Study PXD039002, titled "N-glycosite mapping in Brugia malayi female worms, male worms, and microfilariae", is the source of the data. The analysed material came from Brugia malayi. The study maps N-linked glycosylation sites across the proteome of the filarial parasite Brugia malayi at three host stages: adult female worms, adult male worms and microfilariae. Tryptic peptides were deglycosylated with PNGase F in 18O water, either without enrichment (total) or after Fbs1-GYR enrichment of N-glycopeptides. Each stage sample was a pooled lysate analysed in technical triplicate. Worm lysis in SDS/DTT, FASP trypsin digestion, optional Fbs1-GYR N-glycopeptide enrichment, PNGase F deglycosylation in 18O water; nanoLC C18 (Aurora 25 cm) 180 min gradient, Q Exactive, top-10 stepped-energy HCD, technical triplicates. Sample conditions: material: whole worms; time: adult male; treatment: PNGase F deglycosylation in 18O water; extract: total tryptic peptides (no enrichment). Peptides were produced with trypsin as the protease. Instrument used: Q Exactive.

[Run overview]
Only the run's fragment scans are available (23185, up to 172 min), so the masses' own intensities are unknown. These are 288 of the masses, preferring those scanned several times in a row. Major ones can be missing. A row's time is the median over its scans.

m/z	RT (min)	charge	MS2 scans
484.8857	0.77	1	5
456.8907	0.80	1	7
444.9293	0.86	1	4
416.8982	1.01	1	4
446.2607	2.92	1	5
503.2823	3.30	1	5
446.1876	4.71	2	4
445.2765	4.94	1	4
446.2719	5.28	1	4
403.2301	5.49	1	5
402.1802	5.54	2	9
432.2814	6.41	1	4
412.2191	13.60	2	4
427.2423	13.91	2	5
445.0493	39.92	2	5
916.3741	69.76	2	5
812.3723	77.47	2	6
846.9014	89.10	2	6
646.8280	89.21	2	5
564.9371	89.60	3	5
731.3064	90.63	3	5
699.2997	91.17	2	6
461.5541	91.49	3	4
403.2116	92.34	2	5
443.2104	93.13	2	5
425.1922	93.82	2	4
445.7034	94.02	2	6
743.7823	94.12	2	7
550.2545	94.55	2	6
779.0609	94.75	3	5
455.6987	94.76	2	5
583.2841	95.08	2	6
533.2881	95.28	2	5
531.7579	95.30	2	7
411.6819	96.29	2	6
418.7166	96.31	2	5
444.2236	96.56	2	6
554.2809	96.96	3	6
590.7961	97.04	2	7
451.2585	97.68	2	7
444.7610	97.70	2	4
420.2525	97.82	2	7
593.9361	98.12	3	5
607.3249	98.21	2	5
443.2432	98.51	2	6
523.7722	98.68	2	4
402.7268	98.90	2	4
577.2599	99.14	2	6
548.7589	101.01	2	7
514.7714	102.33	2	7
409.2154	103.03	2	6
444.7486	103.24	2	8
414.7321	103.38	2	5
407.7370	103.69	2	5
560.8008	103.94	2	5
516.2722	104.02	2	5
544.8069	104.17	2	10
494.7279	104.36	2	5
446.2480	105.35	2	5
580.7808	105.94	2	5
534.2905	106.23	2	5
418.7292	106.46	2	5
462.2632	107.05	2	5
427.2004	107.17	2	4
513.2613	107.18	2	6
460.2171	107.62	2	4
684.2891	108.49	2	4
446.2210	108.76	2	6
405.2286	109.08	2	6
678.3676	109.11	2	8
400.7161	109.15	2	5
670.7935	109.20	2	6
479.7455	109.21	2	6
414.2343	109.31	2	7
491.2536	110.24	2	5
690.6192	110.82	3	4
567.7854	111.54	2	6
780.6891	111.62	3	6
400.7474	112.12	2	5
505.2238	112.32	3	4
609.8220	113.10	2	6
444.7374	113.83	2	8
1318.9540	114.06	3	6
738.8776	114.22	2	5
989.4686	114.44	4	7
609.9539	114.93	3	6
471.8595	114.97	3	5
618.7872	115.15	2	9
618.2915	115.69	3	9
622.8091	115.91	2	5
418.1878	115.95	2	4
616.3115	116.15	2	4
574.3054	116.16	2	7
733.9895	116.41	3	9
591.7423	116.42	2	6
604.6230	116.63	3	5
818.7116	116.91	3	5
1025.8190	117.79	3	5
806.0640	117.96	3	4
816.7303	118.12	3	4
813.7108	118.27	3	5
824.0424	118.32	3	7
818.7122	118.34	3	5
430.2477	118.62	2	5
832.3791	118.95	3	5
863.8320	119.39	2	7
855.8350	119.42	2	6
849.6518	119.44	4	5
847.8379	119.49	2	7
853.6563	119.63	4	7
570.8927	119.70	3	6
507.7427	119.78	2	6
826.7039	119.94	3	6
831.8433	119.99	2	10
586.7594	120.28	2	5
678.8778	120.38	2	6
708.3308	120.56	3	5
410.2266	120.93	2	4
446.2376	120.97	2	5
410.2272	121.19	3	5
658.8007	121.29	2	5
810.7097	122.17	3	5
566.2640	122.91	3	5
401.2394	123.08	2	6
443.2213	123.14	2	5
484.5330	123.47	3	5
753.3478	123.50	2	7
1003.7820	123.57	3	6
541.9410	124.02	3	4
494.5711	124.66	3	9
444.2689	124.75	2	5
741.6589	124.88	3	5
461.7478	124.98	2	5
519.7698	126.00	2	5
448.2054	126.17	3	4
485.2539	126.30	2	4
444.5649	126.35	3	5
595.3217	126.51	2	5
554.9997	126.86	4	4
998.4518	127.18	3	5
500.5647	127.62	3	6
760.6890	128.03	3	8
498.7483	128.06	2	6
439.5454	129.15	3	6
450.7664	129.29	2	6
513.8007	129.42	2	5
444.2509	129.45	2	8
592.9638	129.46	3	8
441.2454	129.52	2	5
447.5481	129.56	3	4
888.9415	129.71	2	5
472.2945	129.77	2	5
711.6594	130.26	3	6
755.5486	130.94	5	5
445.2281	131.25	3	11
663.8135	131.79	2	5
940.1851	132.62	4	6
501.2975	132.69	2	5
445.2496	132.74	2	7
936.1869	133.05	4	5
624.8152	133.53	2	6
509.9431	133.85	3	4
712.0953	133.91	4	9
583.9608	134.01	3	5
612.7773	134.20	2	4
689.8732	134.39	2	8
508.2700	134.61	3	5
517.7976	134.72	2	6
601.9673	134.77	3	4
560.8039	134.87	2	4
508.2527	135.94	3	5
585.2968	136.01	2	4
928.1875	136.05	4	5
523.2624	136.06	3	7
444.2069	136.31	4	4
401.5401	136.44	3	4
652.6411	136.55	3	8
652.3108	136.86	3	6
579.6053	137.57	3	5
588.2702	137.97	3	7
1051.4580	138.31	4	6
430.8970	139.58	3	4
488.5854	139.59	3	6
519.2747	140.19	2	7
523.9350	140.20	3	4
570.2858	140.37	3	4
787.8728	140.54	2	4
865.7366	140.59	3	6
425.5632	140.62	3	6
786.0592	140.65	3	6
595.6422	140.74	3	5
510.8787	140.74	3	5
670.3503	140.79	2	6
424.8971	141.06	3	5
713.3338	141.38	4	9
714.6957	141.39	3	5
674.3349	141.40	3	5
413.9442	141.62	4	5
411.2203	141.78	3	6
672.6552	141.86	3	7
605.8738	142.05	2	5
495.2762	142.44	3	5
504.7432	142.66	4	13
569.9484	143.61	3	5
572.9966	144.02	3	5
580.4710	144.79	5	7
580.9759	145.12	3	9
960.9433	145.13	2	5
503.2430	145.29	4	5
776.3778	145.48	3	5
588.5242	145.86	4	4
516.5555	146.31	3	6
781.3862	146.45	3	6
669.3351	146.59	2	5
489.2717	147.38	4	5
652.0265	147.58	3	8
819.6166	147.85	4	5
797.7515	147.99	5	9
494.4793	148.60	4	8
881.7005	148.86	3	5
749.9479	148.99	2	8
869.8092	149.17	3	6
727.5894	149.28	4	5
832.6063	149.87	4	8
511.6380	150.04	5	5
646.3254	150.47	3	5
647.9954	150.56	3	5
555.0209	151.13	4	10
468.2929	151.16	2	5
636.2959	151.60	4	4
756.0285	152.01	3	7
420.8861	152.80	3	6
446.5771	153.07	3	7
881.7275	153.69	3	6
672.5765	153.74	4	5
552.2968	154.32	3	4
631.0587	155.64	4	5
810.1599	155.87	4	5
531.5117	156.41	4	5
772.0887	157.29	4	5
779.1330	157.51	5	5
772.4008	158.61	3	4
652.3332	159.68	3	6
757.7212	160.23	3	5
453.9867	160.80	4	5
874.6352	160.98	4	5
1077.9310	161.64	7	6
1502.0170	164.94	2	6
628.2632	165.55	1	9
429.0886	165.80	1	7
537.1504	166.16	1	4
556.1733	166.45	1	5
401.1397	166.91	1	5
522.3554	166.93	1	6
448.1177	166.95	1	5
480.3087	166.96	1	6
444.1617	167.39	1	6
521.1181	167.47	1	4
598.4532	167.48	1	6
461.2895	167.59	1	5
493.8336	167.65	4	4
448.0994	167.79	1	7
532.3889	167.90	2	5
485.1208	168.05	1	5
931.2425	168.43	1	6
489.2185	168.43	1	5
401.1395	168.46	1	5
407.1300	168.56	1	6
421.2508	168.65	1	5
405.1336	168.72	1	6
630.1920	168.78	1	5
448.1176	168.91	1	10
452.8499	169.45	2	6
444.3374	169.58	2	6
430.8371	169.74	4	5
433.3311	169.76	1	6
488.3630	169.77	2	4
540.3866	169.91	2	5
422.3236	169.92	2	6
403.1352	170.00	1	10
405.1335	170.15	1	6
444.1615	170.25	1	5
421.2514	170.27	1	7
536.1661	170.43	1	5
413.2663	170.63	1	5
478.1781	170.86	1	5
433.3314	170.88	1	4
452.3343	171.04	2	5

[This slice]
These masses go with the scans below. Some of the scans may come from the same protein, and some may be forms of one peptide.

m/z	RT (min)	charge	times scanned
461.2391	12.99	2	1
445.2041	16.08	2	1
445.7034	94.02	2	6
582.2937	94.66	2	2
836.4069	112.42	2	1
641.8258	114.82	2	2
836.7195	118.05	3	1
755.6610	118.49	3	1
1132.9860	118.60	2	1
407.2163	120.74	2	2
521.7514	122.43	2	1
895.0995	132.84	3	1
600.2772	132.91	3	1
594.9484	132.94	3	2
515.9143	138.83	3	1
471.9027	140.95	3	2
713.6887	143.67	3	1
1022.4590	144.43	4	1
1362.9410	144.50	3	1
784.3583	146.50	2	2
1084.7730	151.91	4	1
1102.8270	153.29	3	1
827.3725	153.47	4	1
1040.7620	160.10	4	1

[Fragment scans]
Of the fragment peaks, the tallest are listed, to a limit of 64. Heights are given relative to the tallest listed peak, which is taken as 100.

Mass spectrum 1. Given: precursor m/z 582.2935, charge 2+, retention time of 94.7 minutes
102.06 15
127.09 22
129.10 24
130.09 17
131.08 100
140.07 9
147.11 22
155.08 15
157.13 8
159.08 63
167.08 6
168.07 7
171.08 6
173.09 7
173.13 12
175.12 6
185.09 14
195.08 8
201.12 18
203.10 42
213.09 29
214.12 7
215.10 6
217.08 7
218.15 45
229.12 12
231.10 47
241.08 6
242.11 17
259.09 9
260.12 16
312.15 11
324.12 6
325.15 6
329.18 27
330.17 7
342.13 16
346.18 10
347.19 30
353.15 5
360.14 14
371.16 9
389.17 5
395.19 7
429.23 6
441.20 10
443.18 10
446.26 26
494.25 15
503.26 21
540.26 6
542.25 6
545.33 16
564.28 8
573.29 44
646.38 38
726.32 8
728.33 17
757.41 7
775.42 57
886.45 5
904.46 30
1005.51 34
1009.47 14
Peak assignments:
ion	m/z
y1+	147.11
y2+	218.15
y3+	347.19
y4+	446.26
y5+	545.33
y6+	646.38
y7+	775.42
y8+	904.46
y9+	1005.51
y9++	503.26
b2+	159.08
b3+	260.12
b4+	389.17
y1-H2O+	129.10
y1-NH3+	130.09
y2-NH3+	201.12
y3-H2O+	329.18
y3-NH3+	330.17
y4-NH3+	429.23
y7-H2O+	757.41
y8-H2O+	886.45
y9-H2O++	494.25
b3-H2O+	242.11
b4-H2O+	371.16
a2+	131.08
precursor-H2O++	573.29
AT-H2O internal	155.08
AT internal	173.09
TE-CO internal	203.10
TE-H2O internal	213.09
VE internal	229.12
TE internal	231.10
EE-H2O internal	241.08
EE internal	259.09
TEE-H2O internal	342.13
TEE internal	360.14
immonium E	102.06
Likeliest peptide: SATEETVVEAK, probability 99%

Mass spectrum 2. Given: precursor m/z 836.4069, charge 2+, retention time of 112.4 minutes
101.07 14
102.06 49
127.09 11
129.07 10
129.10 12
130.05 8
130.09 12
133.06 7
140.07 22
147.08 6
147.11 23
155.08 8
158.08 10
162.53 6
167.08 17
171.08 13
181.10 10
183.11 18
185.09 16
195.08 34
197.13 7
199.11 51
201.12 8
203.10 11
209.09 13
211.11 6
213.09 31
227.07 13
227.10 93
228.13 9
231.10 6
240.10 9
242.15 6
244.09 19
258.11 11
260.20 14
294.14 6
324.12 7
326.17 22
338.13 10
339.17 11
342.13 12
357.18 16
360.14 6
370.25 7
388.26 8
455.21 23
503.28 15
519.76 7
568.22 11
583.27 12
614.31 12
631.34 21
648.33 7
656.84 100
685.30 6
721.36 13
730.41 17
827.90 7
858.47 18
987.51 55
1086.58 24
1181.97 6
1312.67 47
Peak assignments:
ion	m/z
y1+	147.11
y2+	260.20
y3+	388.26
y4+	503.28
y5+	631.34
y6+	730.41
y7+	858.47
y8+	987.51
y9+	1086.58
y11+	1312.67
y11++	656.84
y12++	721.36
b2+	231.10
b3+	360.14
b6+	685.30
y1-H2O+	129.10
y1-NH3+	130.09
y3-H2O+	370.25
y5-NH3+	614.31
y11-NH3++	648.33
b2-H2O+	213.09
b3-H2O+	342.13
b5-H2O+	568.22
a1+	102.06
a2+	203.10
precursor-NH3++	827.90
EP-CO internal	199.11
EP-H2O internal	209.09
EP internal	227.10
QV internal	228.13
EQ-H2O internal	240.10
QL internal	242.15
QD internal	244.09
EQ internal	258.11
PEV internal	326.17
VEQ-H2O internal	339.17
VEQ internal	357.18
EPEV internal	455.21
PEVEQ internal	583.27
immonium Q	101.07
Likeliest peptide: ETEPEVEQVQDQLK, probability 99%

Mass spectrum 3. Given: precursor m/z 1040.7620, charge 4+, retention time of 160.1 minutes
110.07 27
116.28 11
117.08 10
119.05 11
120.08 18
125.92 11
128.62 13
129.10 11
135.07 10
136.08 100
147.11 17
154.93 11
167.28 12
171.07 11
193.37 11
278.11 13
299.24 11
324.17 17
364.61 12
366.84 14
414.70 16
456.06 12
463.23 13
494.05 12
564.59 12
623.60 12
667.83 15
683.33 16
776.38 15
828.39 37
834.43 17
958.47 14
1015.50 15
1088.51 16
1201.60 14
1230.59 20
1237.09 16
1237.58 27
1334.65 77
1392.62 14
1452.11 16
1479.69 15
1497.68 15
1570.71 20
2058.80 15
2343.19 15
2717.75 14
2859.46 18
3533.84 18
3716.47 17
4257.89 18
Peak assignments:
ion	m/z
y8+	834.43
y12+	1237.58
y13+	1334.65
y13++	667.83
b3+	324.17
b7+	828.39
b7++	414.70
b8++	463.23
b9+	1088.51
b10+	1201.60
y14-H2O+	1479.69
YN internal	278.11
immonium H	110.07
immonium Y	136.08
Likeliest peptide: HSVLYNNPYIYNPIPVSQSLYEAYPTTNSPSSSTLSR, probability 60%

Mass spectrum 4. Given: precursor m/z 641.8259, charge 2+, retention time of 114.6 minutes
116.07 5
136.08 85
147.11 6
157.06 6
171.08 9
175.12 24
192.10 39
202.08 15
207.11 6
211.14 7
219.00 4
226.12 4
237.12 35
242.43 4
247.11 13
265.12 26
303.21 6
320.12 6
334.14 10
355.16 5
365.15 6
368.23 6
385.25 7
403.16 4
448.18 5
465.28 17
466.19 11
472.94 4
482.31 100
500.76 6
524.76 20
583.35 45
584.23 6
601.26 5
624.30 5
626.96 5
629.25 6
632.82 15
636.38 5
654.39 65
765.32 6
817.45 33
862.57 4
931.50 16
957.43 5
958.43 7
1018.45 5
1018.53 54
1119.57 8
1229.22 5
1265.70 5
Peak assignments:
ion	m/z
y1+	175.12
y3+	385.25
y4+	482.31
y5+	583.35
y6+	654.39
y7+	817.45
y8+	931.50
y9+	1018.53
y10+	1119.57
b2+	265.12
b4+	466.19
b5+	629.25
y3-NH3+	368.23
y4-NH3+	465.28
y6-H2O+	636.38
y9-H2O++	500.76
b2-H2O+	247.11
b3-H2O+	334.14
b4-H2O+	448.18
a2+	237.12
a5+	601.26
precursor-H2O++	632.82
SN internal	202.08
PL internal	211.14
SNY internal	365.15
immonium Y	136.08
Likeliest peptide: YTSNYATPPLR, probability 99%

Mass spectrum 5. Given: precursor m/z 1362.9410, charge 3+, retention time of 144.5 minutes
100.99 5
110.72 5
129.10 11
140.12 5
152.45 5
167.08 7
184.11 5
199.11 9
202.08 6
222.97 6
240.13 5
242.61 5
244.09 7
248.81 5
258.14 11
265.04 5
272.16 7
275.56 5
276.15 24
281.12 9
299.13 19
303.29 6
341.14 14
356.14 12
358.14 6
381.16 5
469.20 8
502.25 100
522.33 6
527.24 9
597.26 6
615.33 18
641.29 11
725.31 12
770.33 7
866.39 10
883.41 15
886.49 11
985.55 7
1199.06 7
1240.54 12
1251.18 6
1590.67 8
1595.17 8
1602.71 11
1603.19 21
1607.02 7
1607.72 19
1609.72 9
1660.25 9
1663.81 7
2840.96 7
Peak assignments:
ion	m/z
y2+	276.15
y4+	502.25
y5+	615.33
y8+	886.49
y9+	985.55
y22++	1240.54
y28++	1602.71
b2+	244.09
b3+	341.14
b6+	641.29
b7+	770.33
b8+	883.41
b14+	1607.72
y1-H2O+	129.10
y2-H2O+	258.14
b8-NH3+	866.39
SN internal	202.08
SAL internal	272.16
PSN-H2O internal	281.12
PSN internal	299.13
PEE internal	356.14
PME internal	358.14
PNEQ internal	469.20
PSNVE internal	527.24
PNEQQ internal	597.26
PNEQQQ internal	725.31
Likeliest peptide: NEPSNVELPNEQQQPMEC(cam)GNEAEENSFVSALLPEEK, probability 90%

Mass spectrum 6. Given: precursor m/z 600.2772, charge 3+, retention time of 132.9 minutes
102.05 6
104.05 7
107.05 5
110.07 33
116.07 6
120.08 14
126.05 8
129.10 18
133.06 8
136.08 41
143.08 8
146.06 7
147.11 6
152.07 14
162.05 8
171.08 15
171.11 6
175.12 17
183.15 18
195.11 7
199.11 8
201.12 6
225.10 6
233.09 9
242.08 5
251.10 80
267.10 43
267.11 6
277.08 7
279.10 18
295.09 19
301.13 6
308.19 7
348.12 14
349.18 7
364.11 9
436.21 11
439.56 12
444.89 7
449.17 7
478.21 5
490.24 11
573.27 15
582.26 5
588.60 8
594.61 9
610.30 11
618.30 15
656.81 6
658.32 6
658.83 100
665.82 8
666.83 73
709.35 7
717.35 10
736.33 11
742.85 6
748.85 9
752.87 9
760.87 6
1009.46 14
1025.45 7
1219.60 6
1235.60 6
Peak assignments:
ion	m/z
y1+	175.12
y3+	349.18
y4+	436.21
y5+	573.27
y6+	736.33
y9+	1009.46
y11+	1235.60
y11++	618.30
y12++	666.83
y13++	717.35
y14++	760.87
b2+	279.10
b3-H2O+	348.12
b4-H2O+	449.17
a2+	251.10
precursor-NH3+++	594.61
TP-CO internal	171.11
TP internal	199.11
LS internal	201.12
HS internal	225.10
YH internal	301.13
immonium H	110.07
immonium Y	136.08
Likeliest peptide: DYSTPP(ox)LSSVYHSSSR, probability 40% or DYSTP(ox)PLSSVYHSSSR, probability 30%

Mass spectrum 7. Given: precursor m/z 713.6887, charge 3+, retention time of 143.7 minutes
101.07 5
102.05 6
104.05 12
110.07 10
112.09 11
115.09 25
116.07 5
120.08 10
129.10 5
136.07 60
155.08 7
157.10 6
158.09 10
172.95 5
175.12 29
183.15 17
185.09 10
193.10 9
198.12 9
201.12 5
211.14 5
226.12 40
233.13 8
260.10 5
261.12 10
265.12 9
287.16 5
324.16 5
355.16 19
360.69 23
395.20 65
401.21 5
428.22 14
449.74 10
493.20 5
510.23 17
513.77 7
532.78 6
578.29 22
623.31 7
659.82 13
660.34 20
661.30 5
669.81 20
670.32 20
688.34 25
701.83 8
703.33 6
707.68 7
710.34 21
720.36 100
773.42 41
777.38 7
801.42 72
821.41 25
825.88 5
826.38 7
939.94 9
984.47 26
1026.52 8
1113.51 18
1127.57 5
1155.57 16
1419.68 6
Peak assignments:
ion	m/z
y1+	175.12
y3+	395.20
y4+	510.23
y5+	623.31
y6+	720.36
y6++	360.69
y7+	821.41
y8+	984.47
y9+	1113.51
y11++	669.81
b2+	185.09
b4+	428.22
b6+	688.34
b7+	801.42
b7++	401.21
b8++	449.74
b9+	1026.52
b9++	513.77
b10+	1155.57
b10++	578.29
b11++	659.82
b12+	1419.68
b12++	710.34
y1-NH3+	158.09
y4-NH3+	493.20
y6-NH3+	703.33
y11-NH3++	661.30
b12-NH3++	701.83
a2+	157.10
a7+	773.42
precursor-H2O+++	707.68
LP-CO internal	183.15
PQ-CO internal	198.12
LP internal	211.14
PQ internal	226.12
PY-CO internal	233.13
PY internal	261.12
YT internal	265.12
PQE internal	355.16
immonium Q	101.07
immonium E	102.05
immonium R-NH3	112.09
immonium Y	136.07
y11++ isotope	670.32
Likeliest peptide: SPSRPYLPQEYTPIN(deam)GYR, probability 99%

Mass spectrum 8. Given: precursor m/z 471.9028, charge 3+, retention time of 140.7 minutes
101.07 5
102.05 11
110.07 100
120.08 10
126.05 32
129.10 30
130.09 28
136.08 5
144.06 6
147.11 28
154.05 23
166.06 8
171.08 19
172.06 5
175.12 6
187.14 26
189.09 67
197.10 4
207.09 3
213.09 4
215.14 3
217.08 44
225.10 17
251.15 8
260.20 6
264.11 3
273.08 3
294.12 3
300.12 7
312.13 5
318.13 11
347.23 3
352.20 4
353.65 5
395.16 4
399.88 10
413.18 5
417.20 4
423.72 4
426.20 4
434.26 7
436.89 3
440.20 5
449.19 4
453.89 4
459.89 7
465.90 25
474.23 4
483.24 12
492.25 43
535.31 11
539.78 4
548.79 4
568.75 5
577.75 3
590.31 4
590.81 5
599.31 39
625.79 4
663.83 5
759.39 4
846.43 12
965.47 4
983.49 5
Peak assignments:
ion	m/z
y1+	147.11
y2+	260.20
y3+	347.23
y4+	434.26
y5+	535.31
y7+	759.39
y8+	846.43
y8++	423.72
y9+	983.49
y9++	492.25
y10++	548.79
y11++	599.31
y11+++	399.88
y12++	663.83
b2+	217.08
b3+	318.13
b8++	440.20
b11++	577.75
y1-H2O+	129.10
y1-NH3+	130.09
y9-H2O+	965.47
y9-H2O++	483.24
y10-H2O++	539.78
y11-H2O++	590.31
b3-H2O+	300.12
b11-H2O++	568.75
a2+	189.09
precursor-H2O+++	465.90
TI-CO internal	187.14
HS-CO internal	197.10
HS-H2O internal	207.09
TI internal	215.14
HS internal	225.10
IH internal	251.15
HSS-H2O internal	294.12
HSS internal	312.13
TIH internal	352.20
SSHT internal	413.18
HSSH internal	449.19
immonium E	102.05
immonium H	110.07
y11-H2O++ isotope	590.81
Likeliest peptide: SETIHSSHTSSLK, probability 99%

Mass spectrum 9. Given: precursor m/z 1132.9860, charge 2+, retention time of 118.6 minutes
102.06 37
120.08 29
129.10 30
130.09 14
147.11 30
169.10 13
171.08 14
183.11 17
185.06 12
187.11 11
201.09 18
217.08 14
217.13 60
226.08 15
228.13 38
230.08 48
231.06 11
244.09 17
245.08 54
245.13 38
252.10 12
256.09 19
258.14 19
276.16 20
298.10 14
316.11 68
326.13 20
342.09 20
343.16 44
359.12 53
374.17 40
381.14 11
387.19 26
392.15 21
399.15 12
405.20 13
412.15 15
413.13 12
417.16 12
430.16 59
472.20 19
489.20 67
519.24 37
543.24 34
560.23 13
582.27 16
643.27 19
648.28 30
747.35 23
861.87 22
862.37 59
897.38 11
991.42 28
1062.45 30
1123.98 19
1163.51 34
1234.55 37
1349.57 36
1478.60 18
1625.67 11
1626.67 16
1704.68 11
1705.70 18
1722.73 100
Peak assignments:
ion	m/z
y1+	147.11
y2+	276.16
y3+	405.20
y4+	519.24
y5+	648.28
y6+	747.35
y7+	862.37
y8+	991.42
y9+	1062.45
y10+	1163.51
y11+	1234.55
y12+	1349.57
y13+	1478.60
y14+	1625.67
y15+	1722.73
y15++	861.87
y16++	897.38
b2+	228.13
b3+	343.16
b4+	472.20
b5+	543.24
y1-H2O+	129.10
y1-NH3+	130.09
y2-H2O+	258.14
y3-H2O+	387.19
y15-NH3+	1705.70
b3-NH3+	326.13
precursor-H2O++	1123.98
AP internal	169.10
EA internal	201.09
DE-CO internal	217.08
PF-CO internal	217.13
EN-H2O internal	226.08
ND internal	230.08
EN internal	244.09
DE internal	245.08
PF internal	245.13
DEA-H2O internal	298.10
DEA internal	316.11
NDE internal	359.12
PFE internal	374.17
FED internal	392.15
EDAT internal	417.16
NDEA internal	430.16
PFED internal	489.20
PFEDA internal	560.23
immonium E	102.06
immonium F	120.08
y14+ isotope	1626.67
Likeliest peptide: INDEAPFEDATAEDVENEEK, probability 99%

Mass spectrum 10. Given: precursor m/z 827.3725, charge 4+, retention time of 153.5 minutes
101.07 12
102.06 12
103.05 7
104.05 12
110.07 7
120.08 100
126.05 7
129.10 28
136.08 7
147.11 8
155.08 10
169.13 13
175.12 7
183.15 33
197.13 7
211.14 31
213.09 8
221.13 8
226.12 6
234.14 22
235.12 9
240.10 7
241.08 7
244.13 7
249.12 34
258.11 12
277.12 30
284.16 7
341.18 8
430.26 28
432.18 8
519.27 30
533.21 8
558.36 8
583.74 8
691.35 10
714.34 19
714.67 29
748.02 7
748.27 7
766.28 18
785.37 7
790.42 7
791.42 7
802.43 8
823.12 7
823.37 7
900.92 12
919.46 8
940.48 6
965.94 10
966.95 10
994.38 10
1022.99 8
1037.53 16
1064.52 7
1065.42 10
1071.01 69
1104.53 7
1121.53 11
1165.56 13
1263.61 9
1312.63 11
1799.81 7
Peak assignments:
ion	m/z
y1+	147.11
y2+	234.14
y4+	430.26
y5+	558.36
y7+	802.43
y9+	1064.52
y10+	1165.56
y11+	1312.63
y13++	785.37
y15+	1799.81
y16++	965.94
y18++	1071.01
y18+++	714.34
y19++	1121.53
y19+++	748.02
b2+	277.12
b7+	766.28
b9+	994.38
b10+	1065.42
y1-H2O+	129.10
b7-H2O+	748.27
a2+	249.12
precursor-NH3++++	823.12
GP internal	155.08
PV-CO internal	169.13
PL-CO internal	183.15
PV internal	197.13
PL internal	211.14
EQ-H2O internal	240.10
DK internal	244.13
EQ internal	258.11
PVS internal	284.16
DKP internal	341.18
immonium Q	101.07
immonium E	102.06
immonium M	104.05
immonium F	120.08
y18+++ isotope	714.67
precursor-NH3++++ isotope	823.37
Likeliest peptide: FEETSDGPMATPLMTEQEFTFDEDKPVSK, probability 99%

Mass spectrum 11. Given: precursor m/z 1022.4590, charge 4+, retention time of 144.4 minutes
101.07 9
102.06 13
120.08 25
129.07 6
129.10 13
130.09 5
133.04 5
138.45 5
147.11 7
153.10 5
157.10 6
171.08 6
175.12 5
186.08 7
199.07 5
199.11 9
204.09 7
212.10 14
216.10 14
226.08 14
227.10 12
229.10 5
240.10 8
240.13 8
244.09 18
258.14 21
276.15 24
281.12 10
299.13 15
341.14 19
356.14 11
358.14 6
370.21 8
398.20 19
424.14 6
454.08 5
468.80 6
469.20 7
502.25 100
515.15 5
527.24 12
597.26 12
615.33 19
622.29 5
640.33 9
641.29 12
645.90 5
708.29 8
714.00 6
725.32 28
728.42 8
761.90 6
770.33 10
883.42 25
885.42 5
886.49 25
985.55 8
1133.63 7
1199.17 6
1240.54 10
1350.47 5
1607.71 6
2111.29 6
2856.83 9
Same neutral mass as scan 5, at another charge and at about the same time. The peaks in common include that scan's b8+, b14+, y2+, y4+, y5+, y8+, y9+ and y22++.
Peak assignments:
ion	m/z
y1+	147.11
y2+	276.15
y4+	502.25
y5+	615.33
y6+	728.42
y8+	886.49
y9+	985.55
y22++	1240.54
b2+	244.09
b3+	341.14
b6+	641.29
b7+	770.33
b8+	883.42
b14+	1607.71
y1-H2O+	129.10
y1-NH3+	130.09
y2-H2O+	258.14
b2-H2O+	226.08
a2+	216.10
EP-CO internal	199.11
PN internal	212.10
EP internal	227.10
PM internal	229.10
PSN-H2O internal	281.12
PSN internal	299.13
PEE internal	356.14
PME internal	358.14
PSNV internal	398.20
PNEQ internal	469.20
PSNVE internal	527.24
PNEQQ internal	597.26
PSNVEL internal	640.33
PNEQQQ internal	725.32
immonium Q	101.07
immonium E	102.06
immonium F	120.08
immonium C(cam)	133.04
Likeliest peptide: NEPSNVELPNEQQQPMEC(cam)GNEAEENSFVSALLPEEK, probability 90%

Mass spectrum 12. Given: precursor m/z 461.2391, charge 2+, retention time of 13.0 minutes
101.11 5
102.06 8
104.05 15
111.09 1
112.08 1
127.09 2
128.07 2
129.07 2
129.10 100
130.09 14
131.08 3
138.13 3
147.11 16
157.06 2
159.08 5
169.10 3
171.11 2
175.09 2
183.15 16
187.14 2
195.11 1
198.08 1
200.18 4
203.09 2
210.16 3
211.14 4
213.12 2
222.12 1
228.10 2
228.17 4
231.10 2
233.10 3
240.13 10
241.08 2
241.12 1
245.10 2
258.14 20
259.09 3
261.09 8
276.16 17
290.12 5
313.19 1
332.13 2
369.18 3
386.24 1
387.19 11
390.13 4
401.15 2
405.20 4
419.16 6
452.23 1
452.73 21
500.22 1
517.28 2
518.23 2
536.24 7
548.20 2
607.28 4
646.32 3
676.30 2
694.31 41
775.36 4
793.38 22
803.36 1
Peak assignments:
ion	m/z
y1+	147.11
y2+	276.16
y3+	405.20
y4+	536.24
y5+	607.28
y6+	694.31
y7+	793.38
b2+	228.17
b4+	386.24
b5+	517.28
b6+	646.32
b7+	775.36
y1-H2O+	129.10
y1-NH3+	130.09
y2-H2O+	258.14
y3-H2O+	387.19
y4-H2O+	518.23
y6-H2O+	676.30
b2-H2O+	210.16
b2-NH3+	211.14
a1+	101.11
a2+	200.18
precursor-H2O++	452.23
precursor-NH3++	452.73
SA-CO internal	131.08
SA internal	159.08
AM-CO internal	175.09
AM internal	203.09
EE-CO internal	231.10
ME-CO internal	233.10
EE-H2O internal	241.08
EE internal	259.09
ME internal	261.09
SAM internal	290.12
AME internal	332.13
MEE internal	390.13
SAME internal	419.16
immonium E	102.06
immonium M	104.05
Likeliest peptide: KVSAMEEK, probability 99%

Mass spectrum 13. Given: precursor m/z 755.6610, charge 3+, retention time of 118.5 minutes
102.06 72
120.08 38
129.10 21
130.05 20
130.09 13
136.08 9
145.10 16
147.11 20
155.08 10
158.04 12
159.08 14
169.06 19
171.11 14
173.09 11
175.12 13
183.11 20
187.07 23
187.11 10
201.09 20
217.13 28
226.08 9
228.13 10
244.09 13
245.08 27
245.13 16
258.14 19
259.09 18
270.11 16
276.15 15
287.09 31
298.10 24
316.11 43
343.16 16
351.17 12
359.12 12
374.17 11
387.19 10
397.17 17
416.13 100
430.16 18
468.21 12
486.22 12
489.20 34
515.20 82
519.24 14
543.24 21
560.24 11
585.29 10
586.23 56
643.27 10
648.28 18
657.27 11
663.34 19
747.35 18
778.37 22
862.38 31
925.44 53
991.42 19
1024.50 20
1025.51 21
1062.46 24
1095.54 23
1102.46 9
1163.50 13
Same neutral mass as scan 9, at another charge and at about the same time. The peaks in common include scan 9's y2+, y4+, y5+, y6+, y7+, y8+, y9+ and y10+.
Peak assignments:
ion	m/z
y1+	147.11
y2+	276.15
y4+	519.24
y5+	648.28
y6+	747.35
y7+	862.38
y8+	991.42
y9+	1062.46
y10+	1163.50
b2+	228.13
b3+	343.16
b5+	543.24
b10+	1102.46
y1-H2O+	129.10
y1-NH3+	130.09
y2-H2O+	258.14
y3-H2O+	387.19
DEA-H2O internal	298.10
DEA internal	316.11
NDE internal	359.12
PFE internal	374.17
NDEA internal	430.16
PFED internal	489.20
PFEDA internal	560.24
immonium E	102.06
immonium F	120.08
Likeliest peptide: INDEAPFEDATAEDVENEEK, probability 99%

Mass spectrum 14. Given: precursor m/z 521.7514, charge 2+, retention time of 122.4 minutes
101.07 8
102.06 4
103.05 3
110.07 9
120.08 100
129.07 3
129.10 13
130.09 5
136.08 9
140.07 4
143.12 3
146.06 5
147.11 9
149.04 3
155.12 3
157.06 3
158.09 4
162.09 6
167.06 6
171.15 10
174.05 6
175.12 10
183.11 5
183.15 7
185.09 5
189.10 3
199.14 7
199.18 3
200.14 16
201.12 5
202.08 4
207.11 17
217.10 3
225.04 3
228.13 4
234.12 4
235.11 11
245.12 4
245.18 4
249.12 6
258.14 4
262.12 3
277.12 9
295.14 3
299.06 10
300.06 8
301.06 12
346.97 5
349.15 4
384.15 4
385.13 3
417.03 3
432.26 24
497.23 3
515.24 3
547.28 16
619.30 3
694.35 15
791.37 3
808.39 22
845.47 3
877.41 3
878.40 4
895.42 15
Peak assignments:
ion	m/z
y1+	175.12
y4+	432.26
y5+	547.28
y6+	694.35
y7+	808.39
y8+	895.42
b2+	235.11
b3+	349.15
y1-NH3+	158.09
y2-NH3+	245.12
y7-NH3+	791.37
y8-H2O+	877.41
y8-NH3+	878.40
b2-H2O+	217.10
a2+	207.11
LS-H2O internal	183.11
LS internal	201.12
SN internal	202.08
NF-CO internal	234.12
GLS internal	258.14
NF internal	262.12
immonium F	120.08
Likeliest peptide: FSNFDGLSR, probability 99%

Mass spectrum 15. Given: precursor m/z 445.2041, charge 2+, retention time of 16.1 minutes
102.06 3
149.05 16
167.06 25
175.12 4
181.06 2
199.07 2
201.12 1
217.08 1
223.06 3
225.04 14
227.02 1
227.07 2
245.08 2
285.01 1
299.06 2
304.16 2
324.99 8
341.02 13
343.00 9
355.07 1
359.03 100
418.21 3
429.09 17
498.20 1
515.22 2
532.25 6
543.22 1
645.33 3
Peak assignments:
ion	m/z
y1+	175.12
y2+	304.16
y3+	418.21
y4+	532.25
y5+	645.33
b2+	245.08
y4-NH3+	515.22
b2-H2O+	227.07
a1+	102.06
a2+	217.08
Likeliest peptide: EDLNNER, probability 90%

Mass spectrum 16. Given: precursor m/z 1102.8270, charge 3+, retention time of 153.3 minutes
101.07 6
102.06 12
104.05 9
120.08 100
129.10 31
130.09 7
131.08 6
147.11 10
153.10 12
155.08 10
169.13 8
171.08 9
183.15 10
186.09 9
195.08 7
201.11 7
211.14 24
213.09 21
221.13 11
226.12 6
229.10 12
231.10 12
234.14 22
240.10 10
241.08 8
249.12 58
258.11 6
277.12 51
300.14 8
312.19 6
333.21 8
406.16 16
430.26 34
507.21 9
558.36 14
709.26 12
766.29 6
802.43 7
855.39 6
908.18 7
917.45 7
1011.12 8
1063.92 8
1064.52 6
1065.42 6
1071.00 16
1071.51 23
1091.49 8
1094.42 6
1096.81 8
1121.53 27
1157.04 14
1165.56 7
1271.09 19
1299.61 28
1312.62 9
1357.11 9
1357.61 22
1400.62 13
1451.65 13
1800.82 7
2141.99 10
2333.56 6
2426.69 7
The same neutral mass as scan 10, in a different charge state and at about the same time. Shared peaks include scan 10's y4+, y5+, y7+, y9+, y10+, y11+, y18++ and y19++.
Peak assignments:
ion	m/z
y1+	147.11
y2+	234.14
y3+	333.21
y4+	430.26
y5+	558.36
y7+	802.43
y8+	917.45
y9+	1064.52
y10+	1165.56
y11+	1312.62
y18++	1071.00
y19++	1121.53
y20++	1157.04
y22++	1271.09
y23++	1299.61
y24++	1357.11
y25++	1400.62
b2+	277.12
b3+	406.16
b4+	507.21
b6+	709.26
b7+	766.29
b10+	1065.42
y1-H2O+	129.10
y1-NH3+	130.09
a2+	249.12
precursor-H2O+++	1096.81
GP internal	155.08
PL-CO internal	183.15
PM-CO internal	201.11
PL internal	211.14
ET-H2O internal	213.09
PM internal	229.10
ET internal	231.10
EQ-H2O internal	240.10
EQ internal	258.11
PMA internal	300.14
TPL internal	312.19
immonium Q	101.07
immonium E	102.06
immonium M	104.05
immonium F	120.08
y18++ isotope	1071.51
y24++ isotope	1357.61
Likeliest peptide: FEETSDGPMATPLMTEQEFTFDEDKPVSK, probability 99%

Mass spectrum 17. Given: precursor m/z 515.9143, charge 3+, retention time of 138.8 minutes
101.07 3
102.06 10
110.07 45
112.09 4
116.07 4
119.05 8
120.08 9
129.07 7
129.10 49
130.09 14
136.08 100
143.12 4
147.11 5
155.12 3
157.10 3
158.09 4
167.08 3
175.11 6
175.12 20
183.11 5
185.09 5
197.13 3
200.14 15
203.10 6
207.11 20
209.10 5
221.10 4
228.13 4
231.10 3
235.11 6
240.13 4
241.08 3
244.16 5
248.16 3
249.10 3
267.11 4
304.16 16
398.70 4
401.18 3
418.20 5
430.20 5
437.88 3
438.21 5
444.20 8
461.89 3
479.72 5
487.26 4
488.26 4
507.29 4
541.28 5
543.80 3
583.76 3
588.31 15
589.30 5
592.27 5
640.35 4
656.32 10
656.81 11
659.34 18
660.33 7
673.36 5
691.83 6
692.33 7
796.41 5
Peak assignments:
ion	m/z
y1+	175.12
y2+	304.16
y3+	418.20
y5+	588.31
y6+	659.34
y7+	796.41
y7++	398.70
y10++	592.27
y11++	656.32
y11+++	437.88
y12++	691.83
b2+	235.11
b7++	444.20
b8++	479.72
y1-NH3+	158.09
y3-NH3+	401.18
a2+	207.11
AK internal	200.14
HA internal	209.10
EH-H2O internal	249.10
EH internal	267.11
immonium E	102.06
immonium H	110.07
immonium R-NH3	112.09
immonium Y	136.08
y11+++ isotope	438.21
y11++ isotope	656.81
y12++ isotope	692.33
Likeliest peptide: YAKEEEHAAVNER, probability 99%

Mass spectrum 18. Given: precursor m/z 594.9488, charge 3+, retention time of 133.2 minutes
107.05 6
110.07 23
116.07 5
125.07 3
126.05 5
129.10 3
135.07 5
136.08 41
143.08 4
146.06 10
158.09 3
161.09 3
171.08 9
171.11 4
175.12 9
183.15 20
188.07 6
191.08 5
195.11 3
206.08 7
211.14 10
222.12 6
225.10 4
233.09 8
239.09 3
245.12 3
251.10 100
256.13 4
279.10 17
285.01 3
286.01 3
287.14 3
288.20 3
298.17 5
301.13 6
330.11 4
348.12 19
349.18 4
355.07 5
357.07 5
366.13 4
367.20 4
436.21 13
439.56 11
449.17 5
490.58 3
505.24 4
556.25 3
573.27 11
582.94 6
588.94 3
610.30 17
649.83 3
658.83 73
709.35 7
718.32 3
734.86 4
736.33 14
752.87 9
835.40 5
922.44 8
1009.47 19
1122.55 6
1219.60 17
Peak assignments:
ion	m/z
y1+	175.12
y3+	349.18
y4+	436.21
y5+	573.27
y5++	287.14
y6+	736.33
y7+	835.40
y8+	922.44
y9+	1009.47
y9++	505.24
y10+	1122.55
y11+	1219.60
y11++	610.30
y12++	658.83
y13++	709.35
y14++	752.87
b2+	279.10
b3+	366.13
y1-NH3+	158.09
y2-NH3+	245.12
y5-NH3+	556.25
y6-H2O+	718.32
y12-H2O++	649.83
b3-H2O+	348.12
b4-H2O+	449.17
a2+	251.10
precursor-H2O+++	588.94
PL-CO internal	183.15
PP internal	195.11
PL internal	211.14
HS internal	225.10
PLS internal	298.17
YH internal	301.13
immonium H	110.07
immonium Y	136.08
Likeliest peptide: DYSTPPLSSVYHSSSR, probability 99%

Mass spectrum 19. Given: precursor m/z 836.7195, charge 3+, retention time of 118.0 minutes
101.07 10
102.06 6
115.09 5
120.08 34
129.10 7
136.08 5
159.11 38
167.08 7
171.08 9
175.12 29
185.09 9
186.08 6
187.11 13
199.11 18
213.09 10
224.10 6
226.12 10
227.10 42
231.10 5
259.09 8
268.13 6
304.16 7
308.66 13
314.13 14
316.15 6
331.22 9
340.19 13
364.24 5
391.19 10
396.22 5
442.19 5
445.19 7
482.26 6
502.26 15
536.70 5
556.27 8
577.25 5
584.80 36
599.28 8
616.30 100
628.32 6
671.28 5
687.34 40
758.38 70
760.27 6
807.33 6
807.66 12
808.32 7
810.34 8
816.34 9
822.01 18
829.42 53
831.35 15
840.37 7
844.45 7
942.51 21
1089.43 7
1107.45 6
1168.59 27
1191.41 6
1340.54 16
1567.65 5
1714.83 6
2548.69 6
Peak assignments:
ion	m/z
y1+	175.12
y2+	304.16
y3+	391.19
y5+	616.30
y5++	308.66
y6+	687.34
y7+	758.38
y8+	829.42
y9+	942.51
y11+	1168.59
y11++	584.80
y12++	628.32
b2+	187.11
b3+	316.15
b4+	445.19
b12+	1340.54
y5-NH3+	599.28
a2+	159.11
SP-H2O internal	167.08
SP internal	185.09
PE-CO internal	199.11
ET-H2O internal	213.09
PQ internal	226.12
PE internal	227.10
ET internal	231.10
EE internal	259.09
SPE internal	314.13
PEL internal	340.19
PQSE internal	442.19
PELAA internal	482.26
immonium Q	101.07
immonium E	102.06
immonium F	120.08
Likeliest peptide: SVEENSETTEFSPELAAAPQSER, probability 99%

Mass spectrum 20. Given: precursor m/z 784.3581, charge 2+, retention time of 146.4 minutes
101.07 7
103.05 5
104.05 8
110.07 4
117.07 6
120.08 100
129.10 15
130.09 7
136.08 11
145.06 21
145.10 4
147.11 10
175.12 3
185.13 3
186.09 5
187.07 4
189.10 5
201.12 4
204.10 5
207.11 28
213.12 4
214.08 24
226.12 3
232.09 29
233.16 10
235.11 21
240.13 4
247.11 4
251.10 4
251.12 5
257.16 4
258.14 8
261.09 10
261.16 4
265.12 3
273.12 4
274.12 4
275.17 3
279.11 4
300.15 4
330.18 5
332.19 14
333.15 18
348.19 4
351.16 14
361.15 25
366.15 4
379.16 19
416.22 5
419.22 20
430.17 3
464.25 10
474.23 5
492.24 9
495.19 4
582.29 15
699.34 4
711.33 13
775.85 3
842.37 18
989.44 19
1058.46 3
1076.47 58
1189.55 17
Peak assignments:
ion	m/z
y1+	147.11
y2+	275.17
y3+	332.19
y4+	419.22
y5+	582.29
y6+	711.33
y7+	842.37
y8+	989.44
y9+	1076.47
y10+	1189.55
b2+	145.06
b3+	232.09
b4+	379.16
b5+	492.24
y1-H2O+	129.10
y1-NH3+	130.09
y2-H2O+	257.16
y2-NH3+	258.14
y9-H2O+	1058.46
b3-H2O+	214.08
b4-H2O+	361.15
b5-H2O+	474.23
a2+	117.07
a3+	204.10
a4+	351.16
a5+	464.25
GQ internal	186.09
IS internal	201.12
SF-CO internal	207.11
FI-CO internal	233.16
SF internal	235.11
YS internal	251.10
FM-CO internal	251.12
ME internal	261.09
FI internal	261.16
SGQ internal	273.12
FM internal	279.11
SFI-H2O internal	330.18
SFI internal	348.19
SFM internal	366.15
SFME internal	495.19
immonium Q	101.07
immonium M	104.05
immonium F	120.08
immonium Y	136.08
Likeliest peptide: SGSFISFMEYSGQK, probability 99%

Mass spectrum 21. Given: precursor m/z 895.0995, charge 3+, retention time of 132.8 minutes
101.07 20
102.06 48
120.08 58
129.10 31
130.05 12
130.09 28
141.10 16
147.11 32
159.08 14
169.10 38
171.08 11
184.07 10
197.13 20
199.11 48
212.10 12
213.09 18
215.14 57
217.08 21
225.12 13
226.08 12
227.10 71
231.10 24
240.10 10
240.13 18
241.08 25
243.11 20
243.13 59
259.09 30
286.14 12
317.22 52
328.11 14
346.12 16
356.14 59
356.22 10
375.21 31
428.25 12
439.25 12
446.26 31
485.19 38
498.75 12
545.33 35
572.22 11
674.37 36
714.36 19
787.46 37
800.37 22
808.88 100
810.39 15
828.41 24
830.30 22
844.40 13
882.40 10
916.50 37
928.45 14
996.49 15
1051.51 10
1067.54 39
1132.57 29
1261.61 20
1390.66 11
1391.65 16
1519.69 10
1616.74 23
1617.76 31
Peak assignments:
ion	m/z
y1+	147.11
y3+	317.22
y4+	446.26
y5+	545.33
y6+	674.37
y7+	787.46
y8+	916.50
y10+	1132.57
y11+	1261.61
y12+	1390.66
y13+	1519.69
y14+	1616.74
y14++	808.88
y15++	844.40
y17++	928.45
b2+	243.13
b3+	356.22
b6+	714.36
b7+	828.41
b9+	996.49
b10+	1067.54
y1-H2O+	129.10
y1-NH3+	130.09
y4-H2O+	428.25
y14-NH3++	800.37
b2-H2O+	225.12
b4-H2O+	439.25
b7-H2O+	810.39
a1+	102.06
a2+	215.14
PA-CO internal	141.10
PA internal	169.10
PE-CO internal	199.11
NP internal	212.10
TE-H2O internal	213.09
ES internal	217.08
PE internal	227.10
TE internal	231.10
PAA internal	240.13
EE-H2O internal	241.08
QN internal	243.11
EE internal	259.09
VEG internal	286.14
EES-H2O internal	328.11
EES internal	346.12
PEE internal	356.14
PEEE internal	485.19
PEEES internal	572.22
immonium Q	101.07
y12+ isotope	1391.65
Likeliest peptide: ELLTEQNPAAPEEESEELEVEGLK, probability 99%

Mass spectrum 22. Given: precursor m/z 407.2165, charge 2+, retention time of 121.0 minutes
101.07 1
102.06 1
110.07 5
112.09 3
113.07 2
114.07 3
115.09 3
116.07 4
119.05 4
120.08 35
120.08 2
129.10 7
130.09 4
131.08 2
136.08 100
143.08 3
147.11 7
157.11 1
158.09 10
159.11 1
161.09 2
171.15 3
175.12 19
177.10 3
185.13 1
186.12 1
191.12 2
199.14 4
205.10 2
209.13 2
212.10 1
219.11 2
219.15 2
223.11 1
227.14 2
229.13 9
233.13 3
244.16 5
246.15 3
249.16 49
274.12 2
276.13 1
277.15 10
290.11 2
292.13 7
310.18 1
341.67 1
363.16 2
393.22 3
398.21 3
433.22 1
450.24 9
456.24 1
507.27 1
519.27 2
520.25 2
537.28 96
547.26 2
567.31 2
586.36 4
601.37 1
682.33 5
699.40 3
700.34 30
Peak assignments:
ion	m/z
y1+	175.12
y2+	246.15
y3+	393.22
y4+	450.24
y5+	537.28
y6+	700.34
b2+	277.15
y1-H2O+	157.11
y1-NH3+	158.09
y2-NH3+	229.13
y4-NH3+	433.22
y5-H2O+	519.27
y5-NH3+	520.25
y6-H2O+	682.33
y6-H2O++	341.67
a2+	249.16
precursor-H2O++	398.21
GF-CO internal	177.10
FA-CO internal	191.12
GF internal	205.10
FA internal	219.11
SGF-H2O internal	274.12
GFA internal	276.13
SGF internal	292.13
SGFA internal	363.16
immonium R-NH3	112.09
immonium F	120.08
immonium Y	136.08
Likeliest peptide: LYSGFAR, probability 99%

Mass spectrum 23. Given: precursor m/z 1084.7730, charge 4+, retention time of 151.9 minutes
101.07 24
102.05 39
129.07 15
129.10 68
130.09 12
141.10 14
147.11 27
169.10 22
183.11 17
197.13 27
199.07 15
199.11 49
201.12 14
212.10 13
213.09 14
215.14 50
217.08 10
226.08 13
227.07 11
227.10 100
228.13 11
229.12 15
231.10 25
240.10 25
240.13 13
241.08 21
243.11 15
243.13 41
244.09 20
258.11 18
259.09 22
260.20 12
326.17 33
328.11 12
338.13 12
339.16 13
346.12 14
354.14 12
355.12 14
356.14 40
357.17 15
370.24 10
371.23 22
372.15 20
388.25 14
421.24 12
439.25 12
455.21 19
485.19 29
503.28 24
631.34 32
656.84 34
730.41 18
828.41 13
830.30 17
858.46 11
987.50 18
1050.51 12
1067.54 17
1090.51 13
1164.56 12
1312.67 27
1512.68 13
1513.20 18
Compared with scan 21, this peptide measures about 1652.79 Da heavier. Shared peaks include that scan's b2+, b7+, b10+ and y1+.
Peak assignments:
ion	m/z
y1+	147.11
y2+	260.20
y3+	388.25
y4+	503.28
y5+	631.34
y6+	730.41
y7+	858.46
y8+	987.50
y11+	1312.67
y11++	656.84
y28+++	1090.51
b2+	243.13
b7+	828.41
b10+	1067.54
y1-H2O+	129.10
y1-NH3+	130.09
y3-H2O+	370.24
y3-NH3+	371.23
y26-H2O++	1513.20
b4-H2O+	439.25
b10-NH3+	1050.51
a1+	102.05
a2+	215.14
PAA internal	240.13
PEV internal	326.17
EES-H2O internal	328.11
PEE-H2O internal	338.13
VEQ-H2O internal	339.16
EES internal	346.12
EQN-H2O internal	354.14
PEE internal	356.14
VEQ internal	357.17
EQN internal	372.15
EPEV internal	455.21
PEEE internal	485.19
immonium Q	101.07
Likeliest peptide: ELLTEQNPAAPEEESEELEVEGLKETEPEVEQVQDQLK, probability 90%

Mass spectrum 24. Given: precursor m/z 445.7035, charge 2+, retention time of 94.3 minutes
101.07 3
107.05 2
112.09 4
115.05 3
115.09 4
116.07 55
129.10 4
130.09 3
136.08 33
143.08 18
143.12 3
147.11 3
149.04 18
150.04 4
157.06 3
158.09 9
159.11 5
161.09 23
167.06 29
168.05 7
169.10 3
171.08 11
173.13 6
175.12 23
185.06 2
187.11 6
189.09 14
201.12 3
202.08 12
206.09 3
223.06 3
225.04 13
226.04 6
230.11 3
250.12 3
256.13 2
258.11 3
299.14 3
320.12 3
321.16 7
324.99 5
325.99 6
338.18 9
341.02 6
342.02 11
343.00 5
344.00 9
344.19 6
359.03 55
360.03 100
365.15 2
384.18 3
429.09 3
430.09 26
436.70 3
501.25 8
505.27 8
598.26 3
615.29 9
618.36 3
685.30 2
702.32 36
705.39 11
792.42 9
Peak assignments:
ion	m/z
y1+	175.12
y2+	338.18
y3+	501.25
y4+	615.29
y5+	702.32
b2+	189.09
y1-NH3+	158.09
y2-NH3+	321.16
y4-NH3+	598.26
y5-NH3+	685.30
b2-H2O+	171.08
b3-H2O+	258.11
a2+	161.09
precursor-H2O++	436.70
SNY internal	365.15
immonium R-NH3	112.09
immonium Y	136.08
Likeliest peptide: STSNYYR, probability 99%
Likely interfering peptide: VSSITQTR (2+, m/z 446.25): b2+ 187.11, y4+ 505.27, y5+ 618.36, y6+ 705.39, y7+ 792.42

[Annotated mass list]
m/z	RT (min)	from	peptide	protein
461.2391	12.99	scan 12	KVSAMEEK	Bm5950, isoform a (A0A0J9XPZ5)
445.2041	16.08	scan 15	EDLNNER	Bm5950, isoform a (A0A0J9XPZ5)
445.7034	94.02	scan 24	STSNYYR	Bm5950, isoform a (A0A0J9XPZ5)
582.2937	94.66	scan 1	SATEETVVEAK	Bm5950, isoform a (A0A0J9XPZ5)
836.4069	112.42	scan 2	ETEPEVEQVQDQLK	Bm5950, isoform a (A0A0J9XPZ5)
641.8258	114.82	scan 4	YTSNYATPPLR	Bm5950, isoform a (A0A0J9XPZ5)
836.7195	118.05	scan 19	SVEENSETTEFSPELAAAPQSER	Bm5950, isoform a (A0A0J9XPZ5)
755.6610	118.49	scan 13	INDEAPFEDATAEDVENEEK	Bm5950, isoform a (A0A0J9XPZ5)
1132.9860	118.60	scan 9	INDEAPFEDATAEDVENEEK	Bm5950, isoform a (A0A0J9XPZ5)
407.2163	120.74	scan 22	LYSGFAR	Bm5950, isoform a (A0A0J9XPZ5)
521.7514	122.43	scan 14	FSNFDGLSR	Bm5950, isoform a (A0A0J9XPZ5)
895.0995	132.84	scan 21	ELLTEQNPAAPEEESEELEVEGLK	Bm5950, isoform a (A0A0J9XPZ5)
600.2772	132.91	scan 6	DYSTPP(ox)LSSVYHSSSR (only a guess)	Bm5950, isoform a (A0A0J9XPZ5), if the peptide is right
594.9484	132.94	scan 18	DYSTPPLSSVYHSSSR	Bm5950, isoform a (A0A0J9XPZ5)
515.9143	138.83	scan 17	YAKEEEHAAVNER	Bm5950, isoform a (A0A0J9XPZ5)
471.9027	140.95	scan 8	SETIHSSHTSSLK	Bm5950, isoform a (A0A0J9XPZ5)
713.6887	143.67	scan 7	SPSRPYLPQEYTPIN(deam)GYR	Bm5950, isoform a (A0A0J9XPZ5)
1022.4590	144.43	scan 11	NEPSNVELPNEQQQPMEC(cam)GNEAEENSFVSALLPEEK	Bm5950, isoform a (A0A0J9XPZ5)
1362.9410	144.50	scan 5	NEPSNVELPNEQQQPMEC(cam)GNEAEENSFVSALLPEEK	Bm5950, isoform a (A0A0J9XPZ5)
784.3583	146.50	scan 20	SGSFISFMEYSGQK	Bm5950, isoform a (A0A0J9XPZ5)
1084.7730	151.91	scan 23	ELLTEQNPAAPEEESEELEVEGLKETEPEVEQVQDQLK	Bm5950, isoform a (A0A0J9XPZ5)
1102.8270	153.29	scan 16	FEETSDGPMATPLMTEQEFTFDEDKPVSK	Bm5950, isoform a (A0A0J9XPZ5)
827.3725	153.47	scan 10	FEETSDGPMATPLMTEQEFTFDEDKPVSK	Bm5950, isoform a (A0A0J9XPZ5)
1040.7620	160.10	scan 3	HSVLYNNPYIYNPIPVSQSLYEAYPTTNSPSSSTLSR (uncertain)	Bm5950, isoform a (A0A0J9XPZ5), if the peptide is right

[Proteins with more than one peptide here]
- Scans 1, 2, 4, 5, 7, 8, 9, 10, 11, 12, 13, 14, 15, 16, 17, 18, 19, 20, 21, 22, 23 and 24: 19 peptides of Bm5950, isoform a (Bm5950, A0A0J9XPZ5). These scans cover residues 254-291, 334-418, 469-476, 576-598, 626-636, 649-668, 676-688, 830-847, 850-879, 890-898, 941-958 and 1006-1012 of its 1018 residues. Scans 3 and 6 may belong here too.